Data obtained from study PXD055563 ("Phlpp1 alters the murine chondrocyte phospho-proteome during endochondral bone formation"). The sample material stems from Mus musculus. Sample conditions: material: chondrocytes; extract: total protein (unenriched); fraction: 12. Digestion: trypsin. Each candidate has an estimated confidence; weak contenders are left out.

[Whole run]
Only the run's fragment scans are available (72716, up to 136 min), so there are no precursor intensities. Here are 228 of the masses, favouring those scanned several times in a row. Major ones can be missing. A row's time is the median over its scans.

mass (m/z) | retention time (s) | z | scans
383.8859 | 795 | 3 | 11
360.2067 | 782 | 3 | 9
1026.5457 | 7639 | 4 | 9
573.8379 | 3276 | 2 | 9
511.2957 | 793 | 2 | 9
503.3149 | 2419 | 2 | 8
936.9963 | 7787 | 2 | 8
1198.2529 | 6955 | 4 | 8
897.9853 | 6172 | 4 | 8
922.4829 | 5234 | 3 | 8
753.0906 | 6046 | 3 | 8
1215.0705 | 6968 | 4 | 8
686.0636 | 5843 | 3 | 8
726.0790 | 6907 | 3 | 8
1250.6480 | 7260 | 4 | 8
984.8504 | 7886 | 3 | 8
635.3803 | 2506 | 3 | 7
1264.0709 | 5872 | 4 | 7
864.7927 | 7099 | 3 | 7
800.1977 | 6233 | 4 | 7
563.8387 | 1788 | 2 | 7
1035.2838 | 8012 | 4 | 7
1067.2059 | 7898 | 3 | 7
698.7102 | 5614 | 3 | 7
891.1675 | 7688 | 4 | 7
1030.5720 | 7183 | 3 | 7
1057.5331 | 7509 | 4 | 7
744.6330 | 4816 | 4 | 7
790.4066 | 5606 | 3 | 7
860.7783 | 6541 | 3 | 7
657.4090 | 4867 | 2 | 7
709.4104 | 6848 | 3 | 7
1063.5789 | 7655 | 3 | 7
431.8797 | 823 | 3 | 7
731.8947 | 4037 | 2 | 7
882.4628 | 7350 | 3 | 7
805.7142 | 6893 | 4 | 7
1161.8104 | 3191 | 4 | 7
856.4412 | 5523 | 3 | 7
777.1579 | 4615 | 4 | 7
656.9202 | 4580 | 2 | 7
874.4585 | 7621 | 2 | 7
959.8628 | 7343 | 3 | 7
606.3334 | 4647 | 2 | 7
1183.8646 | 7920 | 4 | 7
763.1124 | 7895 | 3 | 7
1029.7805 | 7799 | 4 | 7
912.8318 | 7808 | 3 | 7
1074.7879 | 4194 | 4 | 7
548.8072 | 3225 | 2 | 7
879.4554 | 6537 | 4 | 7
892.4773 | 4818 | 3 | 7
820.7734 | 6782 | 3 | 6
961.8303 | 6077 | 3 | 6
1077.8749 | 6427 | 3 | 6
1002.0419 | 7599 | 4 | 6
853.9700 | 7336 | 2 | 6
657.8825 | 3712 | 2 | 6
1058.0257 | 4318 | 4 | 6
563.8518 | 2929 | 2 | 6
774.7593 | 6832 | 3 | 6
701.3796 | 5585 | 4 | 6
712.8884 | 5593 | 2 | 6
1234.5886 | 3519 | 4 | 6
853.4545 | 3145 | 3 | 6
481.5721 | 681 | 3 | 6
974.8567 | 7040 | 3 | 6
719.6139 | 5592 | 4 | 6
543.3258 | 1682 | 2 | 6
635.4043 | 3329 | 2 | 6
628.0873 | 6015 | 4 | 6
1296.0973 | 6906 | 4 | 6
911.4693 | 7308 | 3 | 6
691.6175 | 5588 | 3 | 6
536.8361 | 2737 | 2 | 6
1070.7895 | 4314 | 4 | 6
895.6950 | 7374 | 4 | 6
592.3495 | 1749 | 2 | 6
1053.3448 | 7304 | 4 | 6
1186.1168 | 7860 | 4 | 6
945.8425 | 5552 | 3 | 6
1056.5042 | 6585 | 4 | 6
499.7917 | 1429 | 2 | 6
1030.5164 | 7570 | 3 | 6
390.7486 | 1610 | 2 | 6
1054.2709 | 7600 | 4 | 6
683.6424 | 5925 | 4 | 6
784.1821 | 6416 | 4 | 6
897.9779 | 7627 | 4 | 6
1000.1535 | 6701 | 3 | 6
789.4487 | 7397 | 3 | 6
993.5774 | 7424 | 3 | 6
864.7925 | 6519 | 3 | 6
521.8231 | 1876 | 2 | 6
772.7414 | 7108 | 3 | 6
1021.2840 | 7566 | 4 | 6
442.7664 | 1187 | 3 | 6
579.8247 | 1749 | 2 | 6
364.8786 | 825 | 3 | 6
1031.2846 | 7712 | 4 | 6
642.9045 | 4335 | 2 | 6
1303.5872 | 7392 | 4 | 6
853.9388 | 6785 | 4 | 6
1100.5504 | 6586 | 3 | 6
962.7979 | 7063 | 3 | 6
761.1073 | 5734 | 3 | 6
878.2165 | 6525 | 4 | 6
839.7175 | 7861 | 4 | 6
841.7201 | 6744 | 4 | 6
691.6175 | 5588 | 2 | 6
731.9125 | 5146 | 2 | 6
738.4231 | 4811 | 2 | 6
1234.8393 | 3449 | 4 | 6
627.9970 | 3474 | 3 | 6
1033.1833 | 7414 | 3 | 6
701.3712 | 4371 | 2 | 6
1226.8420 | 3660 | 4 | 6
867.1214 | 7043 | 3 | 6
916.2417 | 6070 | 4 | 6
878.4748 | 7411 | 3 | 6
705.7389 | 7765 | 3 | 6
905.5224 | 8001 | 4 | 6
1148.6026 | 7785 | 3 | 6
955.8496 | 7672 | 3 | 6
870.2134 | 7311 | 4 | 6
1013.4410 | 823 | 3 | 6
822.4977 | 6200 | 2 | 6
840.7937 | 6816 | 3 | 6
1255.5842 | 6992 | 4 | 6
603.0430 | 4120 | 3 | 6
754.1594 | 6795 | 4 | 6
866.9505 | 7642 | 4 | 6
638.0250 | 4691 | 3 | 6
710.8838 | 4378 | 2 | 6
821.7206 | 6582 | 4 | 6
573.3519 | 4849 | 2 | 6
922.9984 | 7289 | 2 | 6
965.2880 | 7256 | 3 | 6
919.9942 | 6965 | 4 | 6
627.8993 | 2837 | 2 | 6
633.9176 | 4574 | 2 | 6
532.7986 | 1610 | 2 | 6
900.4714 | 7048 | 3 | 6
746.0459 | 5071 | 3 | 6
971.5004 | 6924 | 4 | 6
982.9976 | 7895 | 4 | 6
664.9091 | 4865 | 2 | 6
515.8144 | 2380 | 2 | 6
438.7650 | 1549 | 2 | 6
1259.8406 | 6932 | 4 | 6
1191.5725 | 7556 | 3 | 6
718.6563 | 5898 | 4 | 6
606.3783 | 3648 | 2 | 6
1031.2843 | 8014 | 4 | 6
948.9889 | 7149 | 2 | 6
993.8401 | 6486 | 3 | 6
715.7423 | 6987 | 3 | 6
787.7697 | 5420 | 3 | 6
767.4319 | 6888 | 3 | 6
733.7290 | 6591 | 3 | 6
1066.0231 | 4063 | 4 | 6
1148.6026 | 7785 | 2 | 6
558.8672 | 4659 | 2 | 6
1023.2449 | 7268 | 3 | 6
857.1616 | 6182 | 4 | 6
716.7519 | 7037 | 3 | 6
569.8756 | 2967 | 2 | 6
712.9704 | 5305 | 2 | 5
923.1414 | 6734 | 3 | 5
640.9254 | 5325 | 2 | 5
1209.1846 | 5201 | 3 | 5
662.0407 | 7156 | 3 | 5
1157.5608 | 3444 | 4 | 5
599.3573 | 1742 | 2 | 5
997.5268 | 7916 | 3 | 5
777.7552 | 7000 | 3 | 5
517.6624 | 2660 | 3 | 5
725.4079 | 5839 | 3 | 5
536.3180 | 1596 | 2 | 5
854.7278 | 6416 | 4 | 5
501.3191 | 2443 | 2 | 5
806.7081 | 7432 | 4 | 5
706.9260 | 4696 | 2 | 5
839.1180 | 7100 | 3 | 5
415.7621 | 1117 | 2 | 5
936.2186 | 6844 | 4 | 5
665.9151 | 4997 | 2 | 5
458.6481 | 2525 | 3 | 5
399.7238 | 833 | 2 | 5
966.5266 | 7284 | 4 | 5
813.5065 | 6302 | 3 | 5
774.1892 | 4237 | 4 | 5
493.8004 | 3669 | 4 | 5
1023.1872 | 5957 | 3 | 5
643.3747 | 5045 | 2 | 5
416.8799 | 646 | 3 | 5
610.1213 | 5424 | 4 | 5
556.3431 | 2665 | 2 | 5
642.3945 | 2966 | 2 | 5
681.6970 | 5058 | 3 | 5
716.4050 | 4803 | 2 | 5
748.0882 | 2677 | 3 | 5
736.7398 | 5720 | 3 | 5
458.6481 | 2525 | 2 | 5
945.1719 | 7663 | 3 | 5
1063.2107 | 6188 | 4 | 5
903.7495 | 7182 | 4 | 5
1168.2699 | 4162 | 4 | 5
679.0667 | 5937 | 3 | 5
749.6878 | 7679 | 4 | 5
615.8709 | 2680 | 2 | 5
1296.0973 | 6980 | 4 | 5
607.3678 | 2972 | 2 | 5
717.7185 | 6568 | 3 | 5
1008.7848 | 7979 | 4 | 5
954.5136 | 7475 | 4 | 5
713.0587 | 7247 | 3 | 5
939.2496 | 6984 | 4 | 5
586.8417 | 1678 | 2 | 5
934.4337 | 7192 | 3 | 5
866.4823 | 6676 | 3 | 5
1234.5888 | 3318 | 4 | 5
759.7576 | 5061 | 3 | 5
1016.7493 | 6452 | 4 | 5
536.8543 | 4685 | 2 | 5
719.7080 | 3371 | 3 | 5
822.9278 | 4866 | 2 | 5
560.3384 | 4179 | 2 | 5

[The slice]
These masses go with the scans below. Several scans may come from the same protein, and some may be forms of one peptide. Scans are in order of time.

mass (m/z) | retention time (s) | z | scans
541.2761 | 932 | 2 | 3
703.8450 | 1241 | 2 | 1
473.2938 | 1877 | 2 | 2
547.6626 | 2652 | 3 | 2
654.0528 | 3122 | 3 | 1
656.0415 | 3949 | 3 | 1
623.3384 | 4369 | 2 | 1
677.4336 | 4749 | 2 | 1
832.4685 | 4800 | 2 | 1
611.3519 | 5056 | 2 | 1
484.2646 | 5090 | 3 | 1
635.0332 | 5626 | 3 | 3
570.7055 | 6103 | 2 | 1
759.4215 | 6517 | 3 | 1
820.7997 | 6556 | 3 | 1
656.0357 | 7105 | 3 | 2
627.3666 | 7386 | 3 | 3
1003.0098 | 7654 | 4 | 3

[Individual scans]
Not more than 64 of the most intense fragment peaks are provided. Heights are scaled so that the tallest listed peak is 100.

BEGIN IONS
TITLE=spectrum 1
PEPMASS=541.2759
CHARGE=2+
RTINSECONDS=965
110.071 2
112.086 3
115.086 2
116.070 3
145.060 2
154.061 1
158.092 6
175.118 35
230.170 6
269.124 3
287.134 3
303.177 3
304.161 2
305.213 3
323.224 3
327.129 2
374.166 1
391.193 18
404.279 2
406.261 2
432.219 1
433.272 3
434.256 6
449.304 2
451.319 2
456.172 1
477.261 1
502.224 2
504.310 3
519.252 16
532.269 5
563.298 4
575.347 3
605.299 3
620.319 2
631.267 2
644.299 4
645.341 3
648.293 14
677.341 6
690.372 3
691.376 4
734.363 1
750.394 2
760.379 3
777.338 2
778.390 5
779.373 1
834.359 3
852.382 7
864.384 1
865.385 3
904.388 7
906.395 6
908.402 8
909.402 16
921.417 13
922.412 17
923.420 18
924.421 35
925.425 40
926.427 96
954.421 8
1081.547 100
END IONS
Sequences that fit:
1. (+304.21)-EEGGTER (prob. 90%)
Protein: Mitochondrial inner membrane m-AAA protease component AFG3L1 (Afg3l1, Q920A7)
Assignments:
- imm(R-NH3), 112.09
- y1-NH3, 158.09
- y1, 175.12
- y2-NH3, 287.13
- y2, 304.16
- whole tag, 305.21
- a1, 406.26
- b1, 434.26
- y5-NH3, 502.22
- y5, 519.25
- parent-H2O^2, 532.27
- b2, 563.30
- b3, 620.32
- y6-NH3, 631.27
- y6, 648.29
- b4, 677.34
- a5, 750.39
- b5-H2O, 760.38
- b5, 778.39
- parent, 1081.55

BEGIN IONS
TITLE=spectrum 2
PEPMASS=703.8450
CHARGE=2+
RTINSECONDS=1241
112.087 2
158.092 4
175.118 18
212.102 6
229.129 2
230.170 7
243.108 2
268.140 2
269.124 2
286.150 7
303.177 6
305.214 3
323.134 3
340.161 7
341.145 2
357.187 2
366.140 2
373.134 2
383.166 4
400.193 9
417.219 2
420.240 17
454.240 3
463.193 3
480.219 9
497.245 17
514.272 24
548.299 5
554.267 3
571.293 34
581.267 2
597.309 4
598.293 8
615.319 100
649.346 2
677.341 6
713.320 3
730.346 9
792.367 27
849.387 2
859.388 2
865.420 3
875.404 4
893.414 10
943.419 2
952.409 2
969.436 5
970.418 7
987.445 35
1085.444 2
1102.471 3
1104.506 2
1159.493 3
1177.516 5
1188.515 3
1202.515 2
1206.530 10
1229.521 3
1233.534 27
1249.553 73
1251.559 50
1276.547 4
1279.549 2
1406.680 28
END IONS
Sequences that fit:
1. (+304.21)-DQEDTPNQR (prob. 99%)
Protein: Terminal uridylyltransferase 7 (Tut7, Q5BLK4)
Assignments:
- imm(R-NH3), 112.09
- y1-NH3, 158.09
- y1, 175.12
- internal-PN, 212.10
- internal-NQ, 243.11
- y2-NH3, 286.15
- y2, 303.18
- whole tag, 305.21
- internal-PNQ, 340.16
- internal-QED, 373.13
- y3-NH3, 400.19
- y3, 417.22
- b1, 420.24
- y4-NH3, 497.25
- y4, 514.27
- b2, 548.30
- y5-H2O, 597.31
- y5-NH3, 598.29
- y5, 615.32
- a3, 649.35
- b3, 677.34
- y6-NH3, 713.32
- y6, 730.35
- b4, 792.37
- y7, 859.39
- a5, 865.42
- b5-H2O, 875.40
- b5, 893.41
- y8-H2O, 969.44
- y8-NH3, 970.42
- y8, 987.45
- b7, 1104.51
- parent, 1406.68

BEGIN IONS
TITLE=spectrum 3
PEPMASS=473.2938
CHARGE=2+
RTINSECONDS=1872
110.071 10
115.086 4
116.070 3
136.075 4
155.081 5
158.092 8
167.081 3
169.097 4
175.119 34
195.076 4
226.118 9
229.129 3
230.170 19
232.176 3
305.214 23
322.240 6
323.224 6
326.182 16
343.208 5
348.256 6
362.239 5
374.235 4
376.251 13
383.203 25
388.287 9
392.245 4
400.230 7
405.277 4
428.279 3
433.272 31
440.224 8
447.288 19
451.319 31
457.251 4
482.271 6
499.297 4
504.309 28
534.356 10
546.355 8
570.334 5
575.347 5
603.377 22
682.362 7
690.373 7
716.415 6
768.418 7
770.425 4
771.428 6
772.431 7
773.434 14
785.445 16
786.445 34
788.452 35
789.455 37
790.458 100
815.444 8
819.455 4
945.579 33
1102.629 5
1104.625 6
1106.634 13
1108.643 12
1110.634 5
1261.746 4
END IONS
Sequences that fit:
1. (+304.21)-AAVGPAR (prob. 99%)
Protein: FMR1 autosomal homolog 2 (Fxr2, A0A991EKZ2)
Assignments:
- y1-NH3, 158.09
- y1, 175.12
- internal-GPA, 226.12
- y2-NH3, 229.13
- whole tag, 305.21
- y3-NH3, 326.18
- y3, 343.21
- a1, 348.26
- b1, 376.25
- y4-NH3, 383.20
- y4, 400.23
- b2, 447.29
- y5-NH3, 482.27
- y5, 499.30
- b3, 546.36
- y6, 570.33
- b4, 603.38
- parent, 945.58

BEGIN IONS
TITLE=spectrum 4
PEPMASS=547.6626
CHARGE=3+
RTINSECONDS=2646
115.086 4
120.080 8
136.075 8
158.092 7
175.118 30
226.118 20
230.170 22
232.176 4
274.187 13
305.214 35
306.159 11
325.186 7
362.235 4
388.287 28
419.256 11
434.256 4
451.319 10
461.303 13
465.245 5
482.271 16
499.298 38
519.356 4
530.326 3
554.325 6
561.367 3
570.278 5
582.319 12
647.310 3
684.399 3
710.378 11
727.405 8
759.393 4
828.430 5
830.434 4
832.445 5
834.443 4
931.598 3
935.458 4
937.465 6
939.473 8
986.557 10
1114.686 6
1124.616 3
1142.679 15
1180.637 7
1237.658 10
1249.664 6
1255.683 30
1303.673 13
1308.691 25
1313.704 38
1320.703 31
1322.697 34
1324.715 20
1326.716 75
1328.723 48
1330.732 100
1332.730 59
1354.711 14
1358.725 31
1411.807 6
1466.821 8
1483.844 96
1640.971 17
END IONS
Sequences that fit:
1. (+304.21)-GGYQK(+304.21)PQVR (prob. 99%)
Protein: DnaJ homolog subfamily C member 25 (Dnajc25, A2ALW5)
Assignments:
- imm(Y), 136.08
- y1-NH3, 158.09
- y1, 175.12
- y2, 274.19
- whole tag, 305.21
- b1, 362.24
- b2, 419.26
- y4-NH3, 482.27
- y4, 499.30
- a3, 554.33
- b3, 582.32
- b7^2, 684.40
- b4, 710.38
- y5, 931.60
- a5, 1114.69
- b5, 1142.68
- parent, 1640.97

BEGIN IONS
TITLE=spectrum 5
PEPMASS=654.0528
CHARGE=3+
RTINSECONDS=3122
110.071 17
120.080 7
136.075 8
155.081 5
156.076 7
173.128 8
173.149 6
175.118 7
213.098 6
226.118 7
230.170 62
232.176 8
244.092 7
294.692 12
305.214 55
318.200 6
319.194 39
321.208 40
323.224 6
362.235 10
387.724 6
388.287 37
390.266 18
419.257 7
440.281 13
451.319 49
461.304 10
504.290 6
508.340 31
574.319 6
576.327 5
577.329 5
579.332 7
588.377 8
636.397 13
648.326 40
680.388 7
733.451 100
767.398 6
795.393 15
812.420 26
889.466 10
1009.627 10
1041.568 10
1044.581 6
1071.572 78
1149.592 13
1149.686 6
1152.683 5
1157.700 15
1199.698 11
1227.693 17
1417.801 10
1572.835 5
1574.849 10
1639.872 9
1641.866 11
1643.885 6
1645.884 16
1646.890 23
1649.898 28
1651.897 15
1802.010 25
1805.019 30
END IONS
Sequences that fit:
1. (+304.21)-GGGGDFK(+304.21)PQGK(+304.21) (prob. 99%)
Protein: Nucleolin (Ncl, P09405)
Assignments:
- imm(F), 120.08
- whole tag, 305.21
- b1, 362.24
- b2, 419.26
- y1, 451.32
- y2, 508.34
- y3, 636.40
- b5, 648.33
- y4, 733.45
- a6, 767.40
- b6, 795.39
- a7, 1199.70
- b7, 1227.69

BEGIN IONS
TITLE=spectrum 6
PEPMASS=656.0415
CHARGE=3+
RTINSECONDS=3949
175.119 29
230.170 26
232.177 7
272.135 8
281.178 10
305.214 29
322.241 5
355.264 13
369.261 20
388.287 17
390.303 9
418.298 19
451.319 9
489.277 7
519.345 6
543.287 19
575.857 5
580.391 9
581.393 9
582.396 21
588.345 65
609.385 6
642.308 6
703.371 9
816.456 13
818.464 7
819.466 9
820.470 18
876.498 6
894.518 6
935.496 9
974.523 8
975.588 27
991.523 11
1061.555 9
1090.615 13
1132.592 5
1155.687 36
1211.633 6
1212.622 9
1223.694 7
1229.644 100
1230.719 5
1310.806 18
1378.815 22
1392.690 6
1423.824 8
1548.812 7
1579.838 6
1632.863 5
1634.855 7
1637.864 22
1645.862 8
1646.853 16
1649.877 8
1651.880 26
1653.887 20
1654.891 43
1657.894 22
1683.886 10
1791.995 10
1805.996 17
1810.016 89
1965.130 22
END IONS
Sequences that fit:
1. (+304.21)-LTLEDDK(+304.21)PAAER (prob. 99%)
Protein: U3 small nucleolar RNA-associated protein 18 homolog (Utp18, Q5SSI6)
Assignments:
- y1, 175.12
- whole tag, 305.21
- a1, 390.30
- b1, 418.30
- b2, 519.35
- y5, 543.29
- b5, 876.50
- y6, 975.59
- b6, 991.52
- y7, 1090.62
- b7, 1423.82
- y11, 1548.81
- b11, 1792.00
Probable co-eluting peptide: (+304.21)-K(+304.21)PASGTLDVSLNR/3 at m/z 656.06, with y4 489.28, y5 588.35, y6 703.37, y7 816.46, y9 974.52, y10 1061.56, y11 1132.59, y12 1229.64, b8 1378.82

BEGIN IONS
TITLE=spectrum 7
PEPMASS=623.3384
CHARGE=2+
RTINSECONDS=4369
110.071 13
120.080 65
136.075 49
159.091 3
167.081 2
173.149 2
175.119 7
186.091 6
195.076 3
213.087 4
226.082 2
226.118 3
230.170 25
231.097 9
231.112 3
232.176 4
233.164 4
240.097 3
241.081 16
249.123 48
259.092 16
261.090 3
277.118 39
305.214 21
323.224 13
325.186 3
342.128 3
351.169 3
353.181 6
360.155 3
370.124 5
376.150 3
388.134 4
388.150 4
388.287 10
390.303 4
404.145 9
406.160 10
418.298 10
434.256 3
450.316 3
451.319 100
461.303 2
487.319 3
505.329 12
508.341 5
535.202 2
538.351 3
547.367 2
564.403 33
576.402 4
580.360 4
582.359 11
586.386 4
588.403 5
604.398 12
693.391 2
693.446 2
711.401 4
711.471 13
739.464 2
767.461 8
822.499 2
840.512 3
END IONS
Sequences that fit:
1. FEEEFIK(+304.21) (prob. 95%)
Protein: Sorting nexin-9 (Snx9, Q91VH2)
Assignments:
- imm(F), 120.08
- internal-EE-CO, 231.10
- internal-EE-H2O, 241.08
- a2, 249.12
- internal-EE, 259.09
- b2, 277.12
- whole tag, 305.21
- internal-EEE-H2O, 370.12
- internal-EEE, 388.13
- b3-H2O, 388.15
- b3, 406.16
- y1, 451.32
- b4, 535.20
- y2, 564.40
- y3, 711.47
- y4-H2O, 822.50
- y4, 840.51

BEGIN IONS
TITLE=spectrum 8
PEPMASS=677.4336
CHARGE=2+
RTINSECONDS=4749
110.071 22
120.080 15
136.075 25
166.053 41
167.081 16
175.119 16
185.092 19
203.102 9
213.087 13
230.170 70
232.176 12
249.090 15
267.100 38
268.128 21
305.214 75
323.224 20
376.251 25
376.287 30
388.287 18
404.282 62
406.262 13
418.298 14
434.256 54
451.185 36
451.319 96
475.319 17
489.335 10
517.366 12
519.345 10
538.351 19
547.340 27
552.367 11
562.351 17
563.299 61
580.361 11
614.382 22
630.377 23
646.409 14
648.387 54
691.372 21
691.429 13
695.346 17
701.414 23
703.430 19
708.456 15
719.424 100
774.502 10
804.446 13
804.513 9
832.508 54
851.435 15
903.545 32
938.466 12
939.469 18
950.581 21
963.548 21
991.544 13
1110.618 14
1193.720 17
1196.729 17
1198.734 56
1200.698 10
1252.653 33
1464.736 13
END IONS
Sequences that fit:
1. (+304.21)-VLEGISK(+304.21) (prob. 80%)
Protein: Fin bud initiation factor homolog (Fibin, Q9CQS3), if the peptide is right
Assignments:
- whole tag, 305.21
- a1, 376.29
- b1, 404.28
- y1, 451.32
- b2, 517.37
- y2, 538.35
- b3, 646.41
- y4-NH3, 691.43
- b4, 703.43
- y4, 708.46
- b6, 903.55
- y6, 950.58

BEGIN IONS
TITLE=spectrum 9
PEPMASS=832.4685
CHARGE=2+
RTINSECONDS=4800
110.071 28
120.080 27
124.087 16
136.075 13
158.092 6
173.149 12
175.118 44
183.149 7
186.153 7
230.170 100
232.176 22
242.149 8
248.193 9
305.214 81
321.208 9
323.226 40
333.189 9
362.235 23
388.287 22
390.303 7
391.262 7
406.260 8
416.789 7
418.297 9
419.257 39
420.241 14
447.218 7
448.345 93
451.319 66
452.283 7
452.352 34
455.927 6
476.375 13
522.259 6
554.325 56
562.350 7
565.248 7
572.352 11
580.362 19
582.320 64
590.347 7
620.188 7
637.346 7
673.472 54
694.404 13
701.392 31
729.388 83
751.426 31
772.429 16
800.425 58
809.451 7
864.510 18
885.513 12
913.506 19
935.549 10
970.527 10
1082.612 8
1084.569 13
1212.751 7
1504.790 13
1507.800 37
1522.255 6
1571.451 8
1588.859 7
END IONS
Sequences that fit:
1. (+304.21)-GGYFALGNEK(+304.21) (prob. 99%)
Protein: U3 small nucleolar RNA-associated protein 18 homolog (Utp18, Q5SSI6)
Assignments:
- imm(F), 120.08
- imm(Y), 136.08
- internal-ALG, 242.15
- whole tag, 305.21
- b1, 362.24
- a2, 391.26
- b2, 419.26
- y1, 451.32
- a3, 554.33
- y2-H2O, 562.35
- y2, 580.36
- b3, 582.32
- y3, 694.40
- a4, 701.39
- b4, 729.39
- y4, 751.43
- a5, 772.43
- b5, 800.43
- y5, 864.51
- a6, 885.51
- b6, 913.51
- y6, 935.55
- b7, 970.53
- y7, 1082.61
- b8, 1084.57

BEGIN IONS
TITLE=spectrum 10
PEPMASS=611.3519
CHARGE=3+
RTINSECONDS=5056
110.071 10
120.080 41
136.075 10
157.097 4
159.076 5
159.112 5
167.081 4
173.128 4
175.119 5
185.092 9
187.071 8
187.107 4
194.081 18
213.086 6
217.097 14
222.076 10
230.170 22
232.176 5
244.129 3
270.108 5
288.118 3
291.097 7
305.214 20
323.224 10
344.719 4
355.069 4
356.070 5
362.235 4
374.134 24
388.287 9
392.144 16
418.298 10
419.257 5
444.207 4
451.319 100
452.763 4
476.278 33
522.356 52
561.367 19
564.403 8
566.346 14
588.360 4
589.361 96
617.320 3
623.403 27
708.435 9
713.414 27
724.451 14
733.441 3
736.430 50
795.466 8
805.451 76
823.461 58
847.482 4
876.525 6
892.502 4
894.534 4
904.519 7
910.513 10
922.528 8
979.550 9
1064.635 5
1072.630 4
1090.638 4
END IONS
Sequences that fit:
1. (+304.21)-GGGLFSVGETTAK(+304.21) (prob. 99%)
Protein: Mitochondrial inner membrane m-AAA protease component AFG3L1 (Afg3l1, Q920A7)
Assignments:
- imm(F), 120.08
- internal-VG, 157.10
- internal-GE-CO, 159.08
- internal-SV-CO, 159.11
- internal-GE, 187.07
- internal-SV, 187.11
- internal-SVG, 244.13
- internal-GET-H2O, 270.11
- internal-GET, 288.12
- whole tag, 305.21
- b1, 362.24
- b2, 419.26
- y1, 451.32
- b3, 476.28
- y2, 522.36
- a4, 561.37
- b4, 589.36
- y3, 623.40
- a5, 708.44
- y4, 724.45
- b5, 736.43
- a6, 795.47
- b6-H2O, 805.45
- b6, 823.46
- y6-H2O, 892.50
- a7, 894.53
- b7-H2O, 904.52
- y6, 910.51
- b7, 922.53
- b8, 979.55

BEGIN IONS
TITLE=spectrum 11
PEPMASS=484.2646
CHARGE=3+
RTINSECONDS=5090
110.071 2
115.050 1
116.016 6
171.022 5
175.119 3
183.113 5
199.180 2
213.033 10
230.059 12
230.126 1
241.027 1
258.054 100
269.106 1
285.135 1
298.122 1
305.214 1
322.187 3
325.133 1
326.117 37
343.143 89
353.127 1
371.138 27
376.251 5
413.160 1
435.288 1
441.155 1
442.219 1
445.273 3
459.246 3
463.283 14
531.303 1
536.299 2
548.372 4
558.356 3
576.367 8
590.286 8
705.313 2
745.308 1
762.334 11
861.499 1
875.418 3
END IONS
Sequences that fit:
1. (+304.21)-ASLLGDMHFR (prob. 99%)
Protein: FMR1 autosomal homolog 2 (Fxr2, A0A991EKZ2)
Assignments:
- imm(H), 110.07
- y1, 175.12
- y3^2, 230.13
- whole tag, 305.21
- y2, 322.19
- b1, 376.25
- a2, 435.29
- internal-GDMH, 441.16
- y3-NH3, 442.22
- b2-H2O, 445.27
- y3, 459.25
- b2, 463.28
- a3, 548.37
- b3-H2O, 558.36
- b3, 576.37
- y4, 590.29
- y5, 705.31
- y6-NH3, 745.31
- y6, 762.33
- b6, 861.50
- y7, 875.42

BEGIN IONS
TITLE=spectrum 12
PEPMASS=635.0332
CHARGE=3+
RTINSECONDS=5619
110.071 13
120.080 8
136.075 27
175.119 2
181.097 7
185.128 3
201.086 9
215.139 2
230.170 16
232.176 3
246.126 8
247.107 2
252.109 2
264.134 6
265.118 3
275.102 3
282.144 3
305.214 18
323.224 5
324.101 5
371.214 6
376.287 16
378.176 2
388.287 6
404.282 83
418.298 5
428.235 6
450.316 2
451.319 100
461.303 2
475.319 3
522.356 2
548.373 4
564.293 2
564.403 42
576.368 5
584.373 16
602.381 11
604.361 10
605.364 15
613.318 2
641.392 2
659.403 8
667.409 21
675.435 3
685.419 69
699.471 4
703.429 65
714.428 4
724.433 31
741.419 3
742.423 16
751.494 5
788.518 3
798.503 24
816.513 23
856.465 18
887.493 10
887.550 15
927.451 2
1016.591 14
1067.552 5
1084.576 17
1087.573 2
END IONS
Sequences that fit:
1. (+304.21)-VPTTLAEYC(+57.02)IK(+304.21) (prob. 99%)
Protein: Ubiquitin-conjugating enzyme E2 R2 (Ube2r2, Q6ZWZ2)
Assignments:
- imm(Y), 136.08
- internal-LA, 185.13
- internal-AE, 201.09
- internal-TL, 215.14
- whole tag, 305.21
- internal-YC(+57.02), 324.10
- a1, 376.29
- b1, 404.28
- y1, 451.32
- y2, 564.40
- b3-H2O, 584.37
- b3, 602.38
- internal-PTTLAE, 613.32
- a4, 675.44
- b4-H2O, 685.42
- b4, 703.43
- y3, 724.43
- a5, 788.52
- b5-H2O, 798.50
- b5, 816.51
- y4, 887.49
- b6, 887.55
- b7, 1016.59
- y6, 1087.57

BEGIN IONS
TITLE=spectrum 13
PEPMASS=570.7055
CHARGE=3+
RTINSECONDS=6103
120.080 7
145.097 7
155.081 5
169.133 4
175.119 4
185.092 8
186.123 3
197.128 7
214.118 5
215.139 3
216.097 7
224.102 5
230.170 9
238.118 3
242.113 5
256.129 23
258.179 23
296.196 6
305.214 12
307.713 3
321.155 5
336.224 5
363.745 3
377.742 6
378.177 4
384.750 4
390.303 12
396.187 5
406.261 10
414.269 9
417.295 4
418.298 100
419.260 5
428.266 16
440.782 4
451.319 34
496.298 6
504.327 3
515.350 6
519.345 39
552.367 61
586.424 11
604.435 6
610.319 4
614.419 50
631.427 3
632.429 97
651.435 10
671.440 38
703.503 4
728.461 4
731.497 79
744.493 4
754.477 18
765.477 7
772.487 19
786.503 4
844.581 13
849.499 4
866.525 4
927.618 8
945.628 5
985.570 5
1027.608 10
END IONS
Sequences that fit:
1. (+304.21)-TLIVLTNVTK(+304.21) (prob. 99%)
Protein: Motile sperm domain-containing protein 2 (Mospd2, Q9CWP6)
Assignments:
- internal-NV-CO, 186.12
- internal-LT-H2O, 197.13
- internal-NV, 214.12
- internal-LT, 215.14
- internal-TN, 216.10
- whole tag, 305.21
- b1, 406.26
- y1, 451.32
- b2, 519.35
- y2, 552.37
- a3, 604.44
- b3-H2O, 614.42
- b3, 632.43
- y3, 651.44
- a4, 703.50
- b4, 731.50
- y4, 765.48
- b5, 844.58
- y5-NH3, 849.50
- y5, 866.53
- b6-H2O, 927.62
- b6, 945.63

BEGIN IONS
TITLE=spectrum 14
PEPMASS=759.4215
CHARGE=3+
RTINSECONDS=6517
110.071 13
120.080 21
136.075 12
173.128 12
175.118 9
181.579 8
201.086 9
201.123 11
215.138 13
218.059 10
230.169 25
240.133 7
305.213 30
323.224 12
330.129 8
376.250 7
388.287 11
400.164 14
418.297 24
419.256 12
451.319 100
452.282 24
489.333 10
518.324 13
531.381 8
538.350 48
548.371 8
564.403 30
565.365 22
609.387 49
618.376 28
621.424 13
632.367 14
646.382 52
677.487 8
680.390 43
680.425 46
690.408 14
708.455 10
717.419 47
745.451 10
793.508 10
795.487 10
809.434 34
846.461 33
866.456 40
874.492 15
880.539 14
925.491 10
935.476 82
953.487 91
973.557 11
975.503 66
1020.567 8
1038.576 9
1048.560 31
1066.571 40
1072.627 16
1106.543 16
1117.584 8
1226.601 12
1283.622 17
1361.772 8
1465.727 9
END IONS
Sequences that fit:
1. (+304.21)-FLDEGSLC(+57.02)GLSIAASK(+304.21) (prob. 99%)
Protein: U3 small nucleolar RNA-associated protein 18 homolog (Utp18, Q5SSI6)
Assignments:
- imm(F), 120.08
- internal-SL-CO, 173.13
- internal-SL, 201.12
- internal-C(+57.02)G, 218.06
- whole tag, 305.21
- y1, 451.32
- b1, 452.28
- y2, 538.35
- b2, 565.37
- y3, 609.39
- b3, 680.39
- y4, 680.43
- y5, 793.51
- b4, 809.43
- b5, 866.46
- y6, 880.54
- a6, 925.49
- b6-H2O, 935.48
- b6, 953.49
- a7, 1038.58
- b7-H2O, 1048.56
- b7, 1066.57
- b8, 1226.60
- b9, 1283.62
- b11-H2O, 1465.73
Probable co-eluting peptide: (+304.21)-NVQAEEMVEFSSGLK(+304.21)/3 at m/z 759.41, with b2 518.32, y2 564.40, y3 621.42, b3 646.38, y4 708.46, b4 717.42, y5 795.49, b5 846.46, b6 975.50, b7 1106.54

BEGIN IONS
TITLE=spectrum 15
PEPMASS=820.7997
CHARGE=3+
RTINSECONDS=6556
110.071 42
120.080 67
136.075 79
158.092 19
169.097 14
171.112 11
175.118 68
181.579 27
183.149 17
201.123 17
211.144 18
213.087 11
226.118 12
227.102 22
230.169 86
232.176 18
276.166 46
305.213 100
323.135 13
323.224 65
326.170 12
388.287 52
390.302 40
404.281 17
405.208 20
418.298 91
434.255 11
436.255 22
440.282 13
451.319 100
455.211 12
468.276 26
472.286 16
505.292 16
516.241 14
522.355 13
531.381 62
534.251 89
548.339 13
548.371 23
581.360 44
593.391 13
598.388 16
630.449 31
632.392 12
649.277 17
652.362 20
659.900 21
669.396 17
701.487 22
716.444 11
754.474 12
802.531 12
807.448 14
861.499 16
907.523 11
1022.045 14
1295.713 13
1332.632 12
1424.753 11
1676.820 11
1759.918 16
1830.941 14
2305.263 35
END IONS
Sequences that fit:
1. (+304.21)-LLVATAYETLK(+304.21)DEETR (prob. 99%)
Protein: DnaJ homolog subfamily C member 25 (Dnajc25, A2ALW5)
Assignments:
- imm(Y), 136.08
- y1-NH3, 158.09
- y1, 175.12
- y2, 276.17
- whole tag, 305.21
- a1, 390.30
- y3, 405.21
- b1, 418.30
- y4-H2O, 516.24
- b2, 531.38
- y4, 534.25
- b3, 630.45
- y5, 649.28
- b4, 701.49
- b5, 802.53
- y15^2, 1022.05
- y8, 1295.71
- y9, 1424.75
- y13, 1830.94

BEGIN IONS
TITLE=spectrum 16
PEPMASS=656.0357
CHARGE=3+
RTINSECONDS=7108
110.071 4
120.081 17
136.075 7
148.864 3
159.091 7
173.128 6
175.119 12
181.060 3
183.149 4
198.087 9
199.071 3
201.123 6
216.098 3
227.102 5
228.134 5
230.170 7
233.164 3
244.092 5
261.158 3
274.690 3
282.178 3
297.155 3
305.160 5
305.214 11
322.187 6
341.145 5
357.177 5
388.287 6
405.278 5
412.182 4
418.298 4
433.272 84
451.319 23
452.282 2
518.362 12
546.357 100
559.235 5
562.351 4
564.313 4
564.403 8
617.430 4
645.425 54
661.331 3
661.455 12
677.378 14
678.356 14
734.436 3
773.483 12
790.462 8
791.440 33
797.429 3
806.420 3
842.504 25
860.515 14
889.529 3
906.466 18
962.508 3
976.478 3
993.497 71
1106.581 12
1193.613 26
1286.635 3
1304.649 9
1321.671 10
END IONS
Sequences that fit:
1. (+304.21)-QIVQSISDLNEIFR (prob. 99%)
Protein: Syntaxin-16 (Stx16, Q8BVI5)
Assignments:
- imm(F), 120.08
- internal-SI-CO, 173.13
- y1, 175.12
- internal-QS-H2O, 198.09
- internal-SI, 201.12
- internal-QS, 216.10
- internal-VQ, 228.13
- internal-IF-CO, 233.16
- internal-NE, 244.09
- internal-IF, 261.16
- y2-NH3, 305.16
- whole tag, 305.21
- y2, 322.19
- internal-LNE, 357.18
- a1, 405.28
- b1, 433.27
- a2, 518.36
- b2, 546.36
- y4, 564.31
- a3, 617.43
- b3, 645.43
- y5, 678.36
- b4, 773.48
- y6, 791.44
- b5-H2O, 842.50
- b5, 860.52
- y7, 906.47
- y8-NH3, 976.48
- y8, 993.50
- y9, 1106.58
- y10, 1193.61
- y11-NH3, 1304.65
- y11, 1321.67

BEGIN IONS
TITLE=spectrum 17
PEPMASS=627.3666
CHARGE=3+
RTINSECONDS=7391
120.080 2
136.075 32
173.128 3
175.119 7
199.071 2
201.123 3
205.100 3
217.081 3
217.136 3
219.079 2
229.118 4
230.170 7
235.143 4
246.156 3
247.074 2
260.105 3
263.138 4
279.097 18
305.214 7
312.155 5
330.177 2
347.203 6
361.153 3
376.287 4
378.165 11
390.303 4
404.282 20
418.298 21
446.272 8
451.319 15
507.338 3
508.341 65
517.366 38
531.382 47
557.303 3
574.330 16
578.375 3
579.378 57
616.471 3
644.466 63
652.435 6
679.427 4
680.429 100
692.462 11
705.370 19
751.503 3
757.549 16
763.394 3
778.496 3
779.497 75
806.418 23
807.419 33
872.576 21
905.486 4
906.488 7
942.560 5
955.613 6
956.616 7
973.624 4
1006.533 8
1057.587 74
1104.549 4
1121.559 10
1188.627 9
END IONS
Sequences that fit:
1. (+304.21)-VLYVYDMLAGK(+304.21) (prob. 99%)
Protein: U3 small nucleolar RNA-associated protein 18 homolog (Utp18, Q5SSI6)
Assignments:
- imm(Y), 136.08
- internal-DM-CO, 219.08
- internal-YV-CO, 235.14
- internal-DM, 247.07
- internal-YV, 263.14
- internal-YD, 279.10
- whole tag, 305.21
- a1, 376.29
- internal-VYD, 378.17
- b1, 404.28
- y1, 451.32
- y2, 508.34
- b2, 517.37
- y3, 579.38
- a3, 652.44
- b3, 680.43
- y4, 692.46
- a4, 751.50
- b4, 779.50
- b5, 942.56
- b6, 1057.59
- b7, 1188.63
Probable co-eluting peptide: (+304.21)-LLLLDTVTMQVTAR/3 at m/z 626.71, with y1 175.12, y2 246.16, y3 347.20, y4 446.27, b2 531.38, y5 574.33, b3 644.47, y6 705.37, b4 757.55, y7 806.42, b5 872.58, y8 905.49, b6 973.62, y9 1006.53, y10 1121.56

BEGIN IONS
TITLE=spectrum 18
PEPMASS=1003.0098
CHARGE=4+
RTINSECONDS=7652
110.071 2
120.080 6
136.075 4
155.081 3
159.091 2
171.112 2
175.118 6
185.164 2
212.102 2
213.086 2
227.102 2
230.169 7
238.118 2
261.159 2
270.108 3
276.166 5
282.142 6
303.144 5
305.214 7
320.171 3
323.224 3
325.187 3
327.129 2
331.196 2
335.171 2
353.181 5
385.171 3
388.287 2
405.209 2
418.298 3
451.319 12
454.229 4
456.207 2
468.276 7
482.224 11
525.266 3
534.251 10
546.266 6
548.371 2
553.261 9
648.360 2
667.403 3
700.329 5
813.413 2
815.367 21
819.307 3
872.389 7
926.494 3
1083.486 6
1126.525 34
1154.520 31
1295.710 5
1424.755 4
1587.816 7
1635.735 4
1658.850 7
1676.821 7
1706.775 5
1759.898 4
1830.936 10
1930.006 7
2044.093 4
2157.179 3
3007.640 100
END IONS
Compared with scan 15, this peptide measures about 1548.63 Da heavier. The peaks in common include scan 15's y1, y2, y3, y4, y8, y9 and y13.
Sequences that fit:
1. YRPEPGDGPGGAPPSAEAFLLVATAYETLK(+304.21)DEETR (prob. 99%)
Protein: DnaJ homolog subfamily C member 25 (Dnajc25, A2ALW5)
Assignments:
- imm(F), 120.08
- imm(Y), 136.08
- y1, 175.12
- internal-GPG, 212.10
- internal-PGD, 270.11
- y2, 276.17
- internal-PPS, 282.14
- b2-NH3, 303.14
- whole tag, 305.21
- b2, 320.17
- internal-PGDG, 327.13
- internal-APPS, 353.18
- internal-PSAE, 385.17
- y3, 405.21
- internal-PSAEA, 456.21
- internal-PPSAE, 482.22
- y4, 534.25
- b4, 546.27
- internal-PPSAEA, 553.26
- y8^2, 648.36
- b7, 815.37
- b8, 872.39
- b11, 1083.49
- a12, 1126.53
- b12, 1154.52
- y8, 1295.71
- y9, 1424.76
- y10, 1587.82
- b17, 1635.74
- y11, 1658.85
- b18, 1706.78
- y12, 1759.90
- y13, 1830.94
- y14, 1930.01

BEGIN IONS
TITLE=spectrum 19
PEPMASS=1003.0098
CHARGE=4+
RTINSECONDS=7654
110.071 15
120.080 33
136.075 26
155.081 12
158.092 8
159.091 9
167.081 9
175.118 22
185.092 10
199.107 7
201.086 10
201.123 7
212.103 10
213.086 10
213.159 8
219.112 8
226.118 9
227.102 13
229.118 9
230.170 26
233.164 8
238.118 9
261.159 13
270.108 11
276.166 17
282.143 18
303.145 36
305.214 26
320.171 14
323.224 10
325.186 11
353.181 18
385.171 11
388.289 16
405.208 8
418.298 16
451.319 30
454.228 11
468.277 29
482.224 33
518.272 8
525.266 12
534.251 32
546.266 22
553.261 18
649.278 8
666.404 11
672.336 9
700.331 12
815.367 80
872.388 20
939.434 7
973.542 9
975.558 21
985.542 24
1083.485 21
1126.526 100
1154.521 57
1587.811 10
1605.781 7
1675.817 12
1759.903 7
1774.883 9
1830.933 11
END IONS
The same precursor as scan 18 and at about the same time. Recurring here: scan 18's b12, y1, y2, y3, y4, y10, y12 and y13.
Sequences that fit:
1. YRPEPGDGPGGAPPSAEAFLLVATAYETLK(+304.21)DEETR (prob. 90%)
Protein: DnaJ homolog subfamily C member 25 (Dnajc25, A2ALW5)
Assignments:
- imm(F), 120.08
- imm(Y), 136.08
- y1-NH3, 158.09
- y1, 175.12
- internal-GPG, 212.10
- internal-GAP, 226.12
- internal-PGD, 270.11
- y2, 276.17
- internal-PPS, 282.14
- b2-NH3, 303.15
- whole tag, 305.21
- b2, 320.17
- internal-APPS, 353.18
- internal-PSAE, 385.17
- y3, 405.21
- internal-PPSAE, 482.22
- a4, 518.27
- y4, 534.25
- b4, 546.27
- internal-PPSAEA, 553.26
- y5, 649.28
- b7, 815.37
- b8, 872.39
- b11, 1083.49
- a12, 1126.53
- b12, 1154.52
- y10, 1587.81
- y12, 1759.90
- y13, 1830.93

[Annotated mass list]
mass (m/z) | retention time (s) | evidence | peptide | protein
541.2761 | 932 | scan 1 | (+304.21)-EEGGTER | Afg3l1
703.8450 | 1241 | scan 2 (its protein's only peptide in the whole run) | (+304.21)-DQEDTPNQR | Tut7 (rests on one peptide)
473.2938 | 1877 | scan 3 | (+304.21)-AAVGPAR | Fxr2
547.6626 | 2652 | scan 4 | (+304.21)-GGYQK(+304.21)PQVR | Dnajc25
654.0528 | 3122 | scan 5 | (+304.21)-GGGGDFK(+304.21)PQGK(+304.21) | Ncl
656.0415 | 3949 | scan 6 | (+304.21)-LTLEDDK(+304.21)PAAER | Utp18
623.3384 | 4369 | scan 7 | FEEEFIK(+304.21) | Snx9
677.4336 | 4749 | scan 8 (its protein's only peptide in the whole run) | (+304.21)-VLEGISK(+304.21) (uncertain) | Fibin, if the peptide is right (rests on one peptide)
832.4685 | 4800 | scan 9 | (+304.21)-GGYFALGNEK(+304.21) | Utp18
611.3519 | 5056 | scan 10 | (+304.21)-GGGLFSVGETTAK(+304.21) | Afg3l1
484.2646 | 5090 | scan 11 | (+304.21)-ASLLGDMHFR | Fxr2
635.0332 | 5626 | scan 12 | (+304.21)-VPTTLAEYC(+57.02)IK(+304.21) | Ube2r2
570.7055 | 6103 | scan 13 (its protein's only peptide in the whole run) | (+304.21)-TLIVLTNVTK(+304.21) | Mospd2 (rests on one peptide)
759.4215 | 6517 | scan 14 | (+304.21)-FLDEGSLC(+57.02)GLSIAASK(+304.21) | Utp18
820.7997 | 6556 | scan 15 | (+304.21)-LLVATAYETLK(+304.21)DEETR | Dnajc25
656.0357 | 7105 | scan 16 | (+304.21)-QIVQSISDLNEIFR | Stx16
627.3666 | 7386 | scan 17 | (+304.21)-VLYVYDMLAGK(+304.21) | Utp18
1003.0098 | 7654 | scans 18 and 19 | YRPEPGDGPGGAPPSAEAFLLVATAYETLK(+304.21)DEETR | Dnajc25

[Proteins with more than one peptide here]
- Scans 1 and 10: 2 peptides of Mitochondrial inner membrane m-AAA protease component AFG3L1 (Afg3l1, Q920A7). These scans cover residues 277-289 and 776-782 of its 789 residues.
- Scans 3 and 11: 2 peptides of FMR1 autosomal homolog 2 (Fxr2, A0A991EKZ2). These scans cover residues 28-34 and 266-275 of its 749 residues.
- Scans 4, 15, 18 and 19: 3 peptides of DnaJ homolog subfamily C member 25 (Dnajc25, A2ALW5). These scans cover residues 80-114 and 231-239 of its 357 residues.
- Scans 6, 9, 14 and 17: 4 peptides of U3 small nucleolar RNA-associated protein 18 homolog (Utp18, Q5SSI6). These scans cover residues 72-83, 315-325, 416-431 and 529-538 of its 552 residues.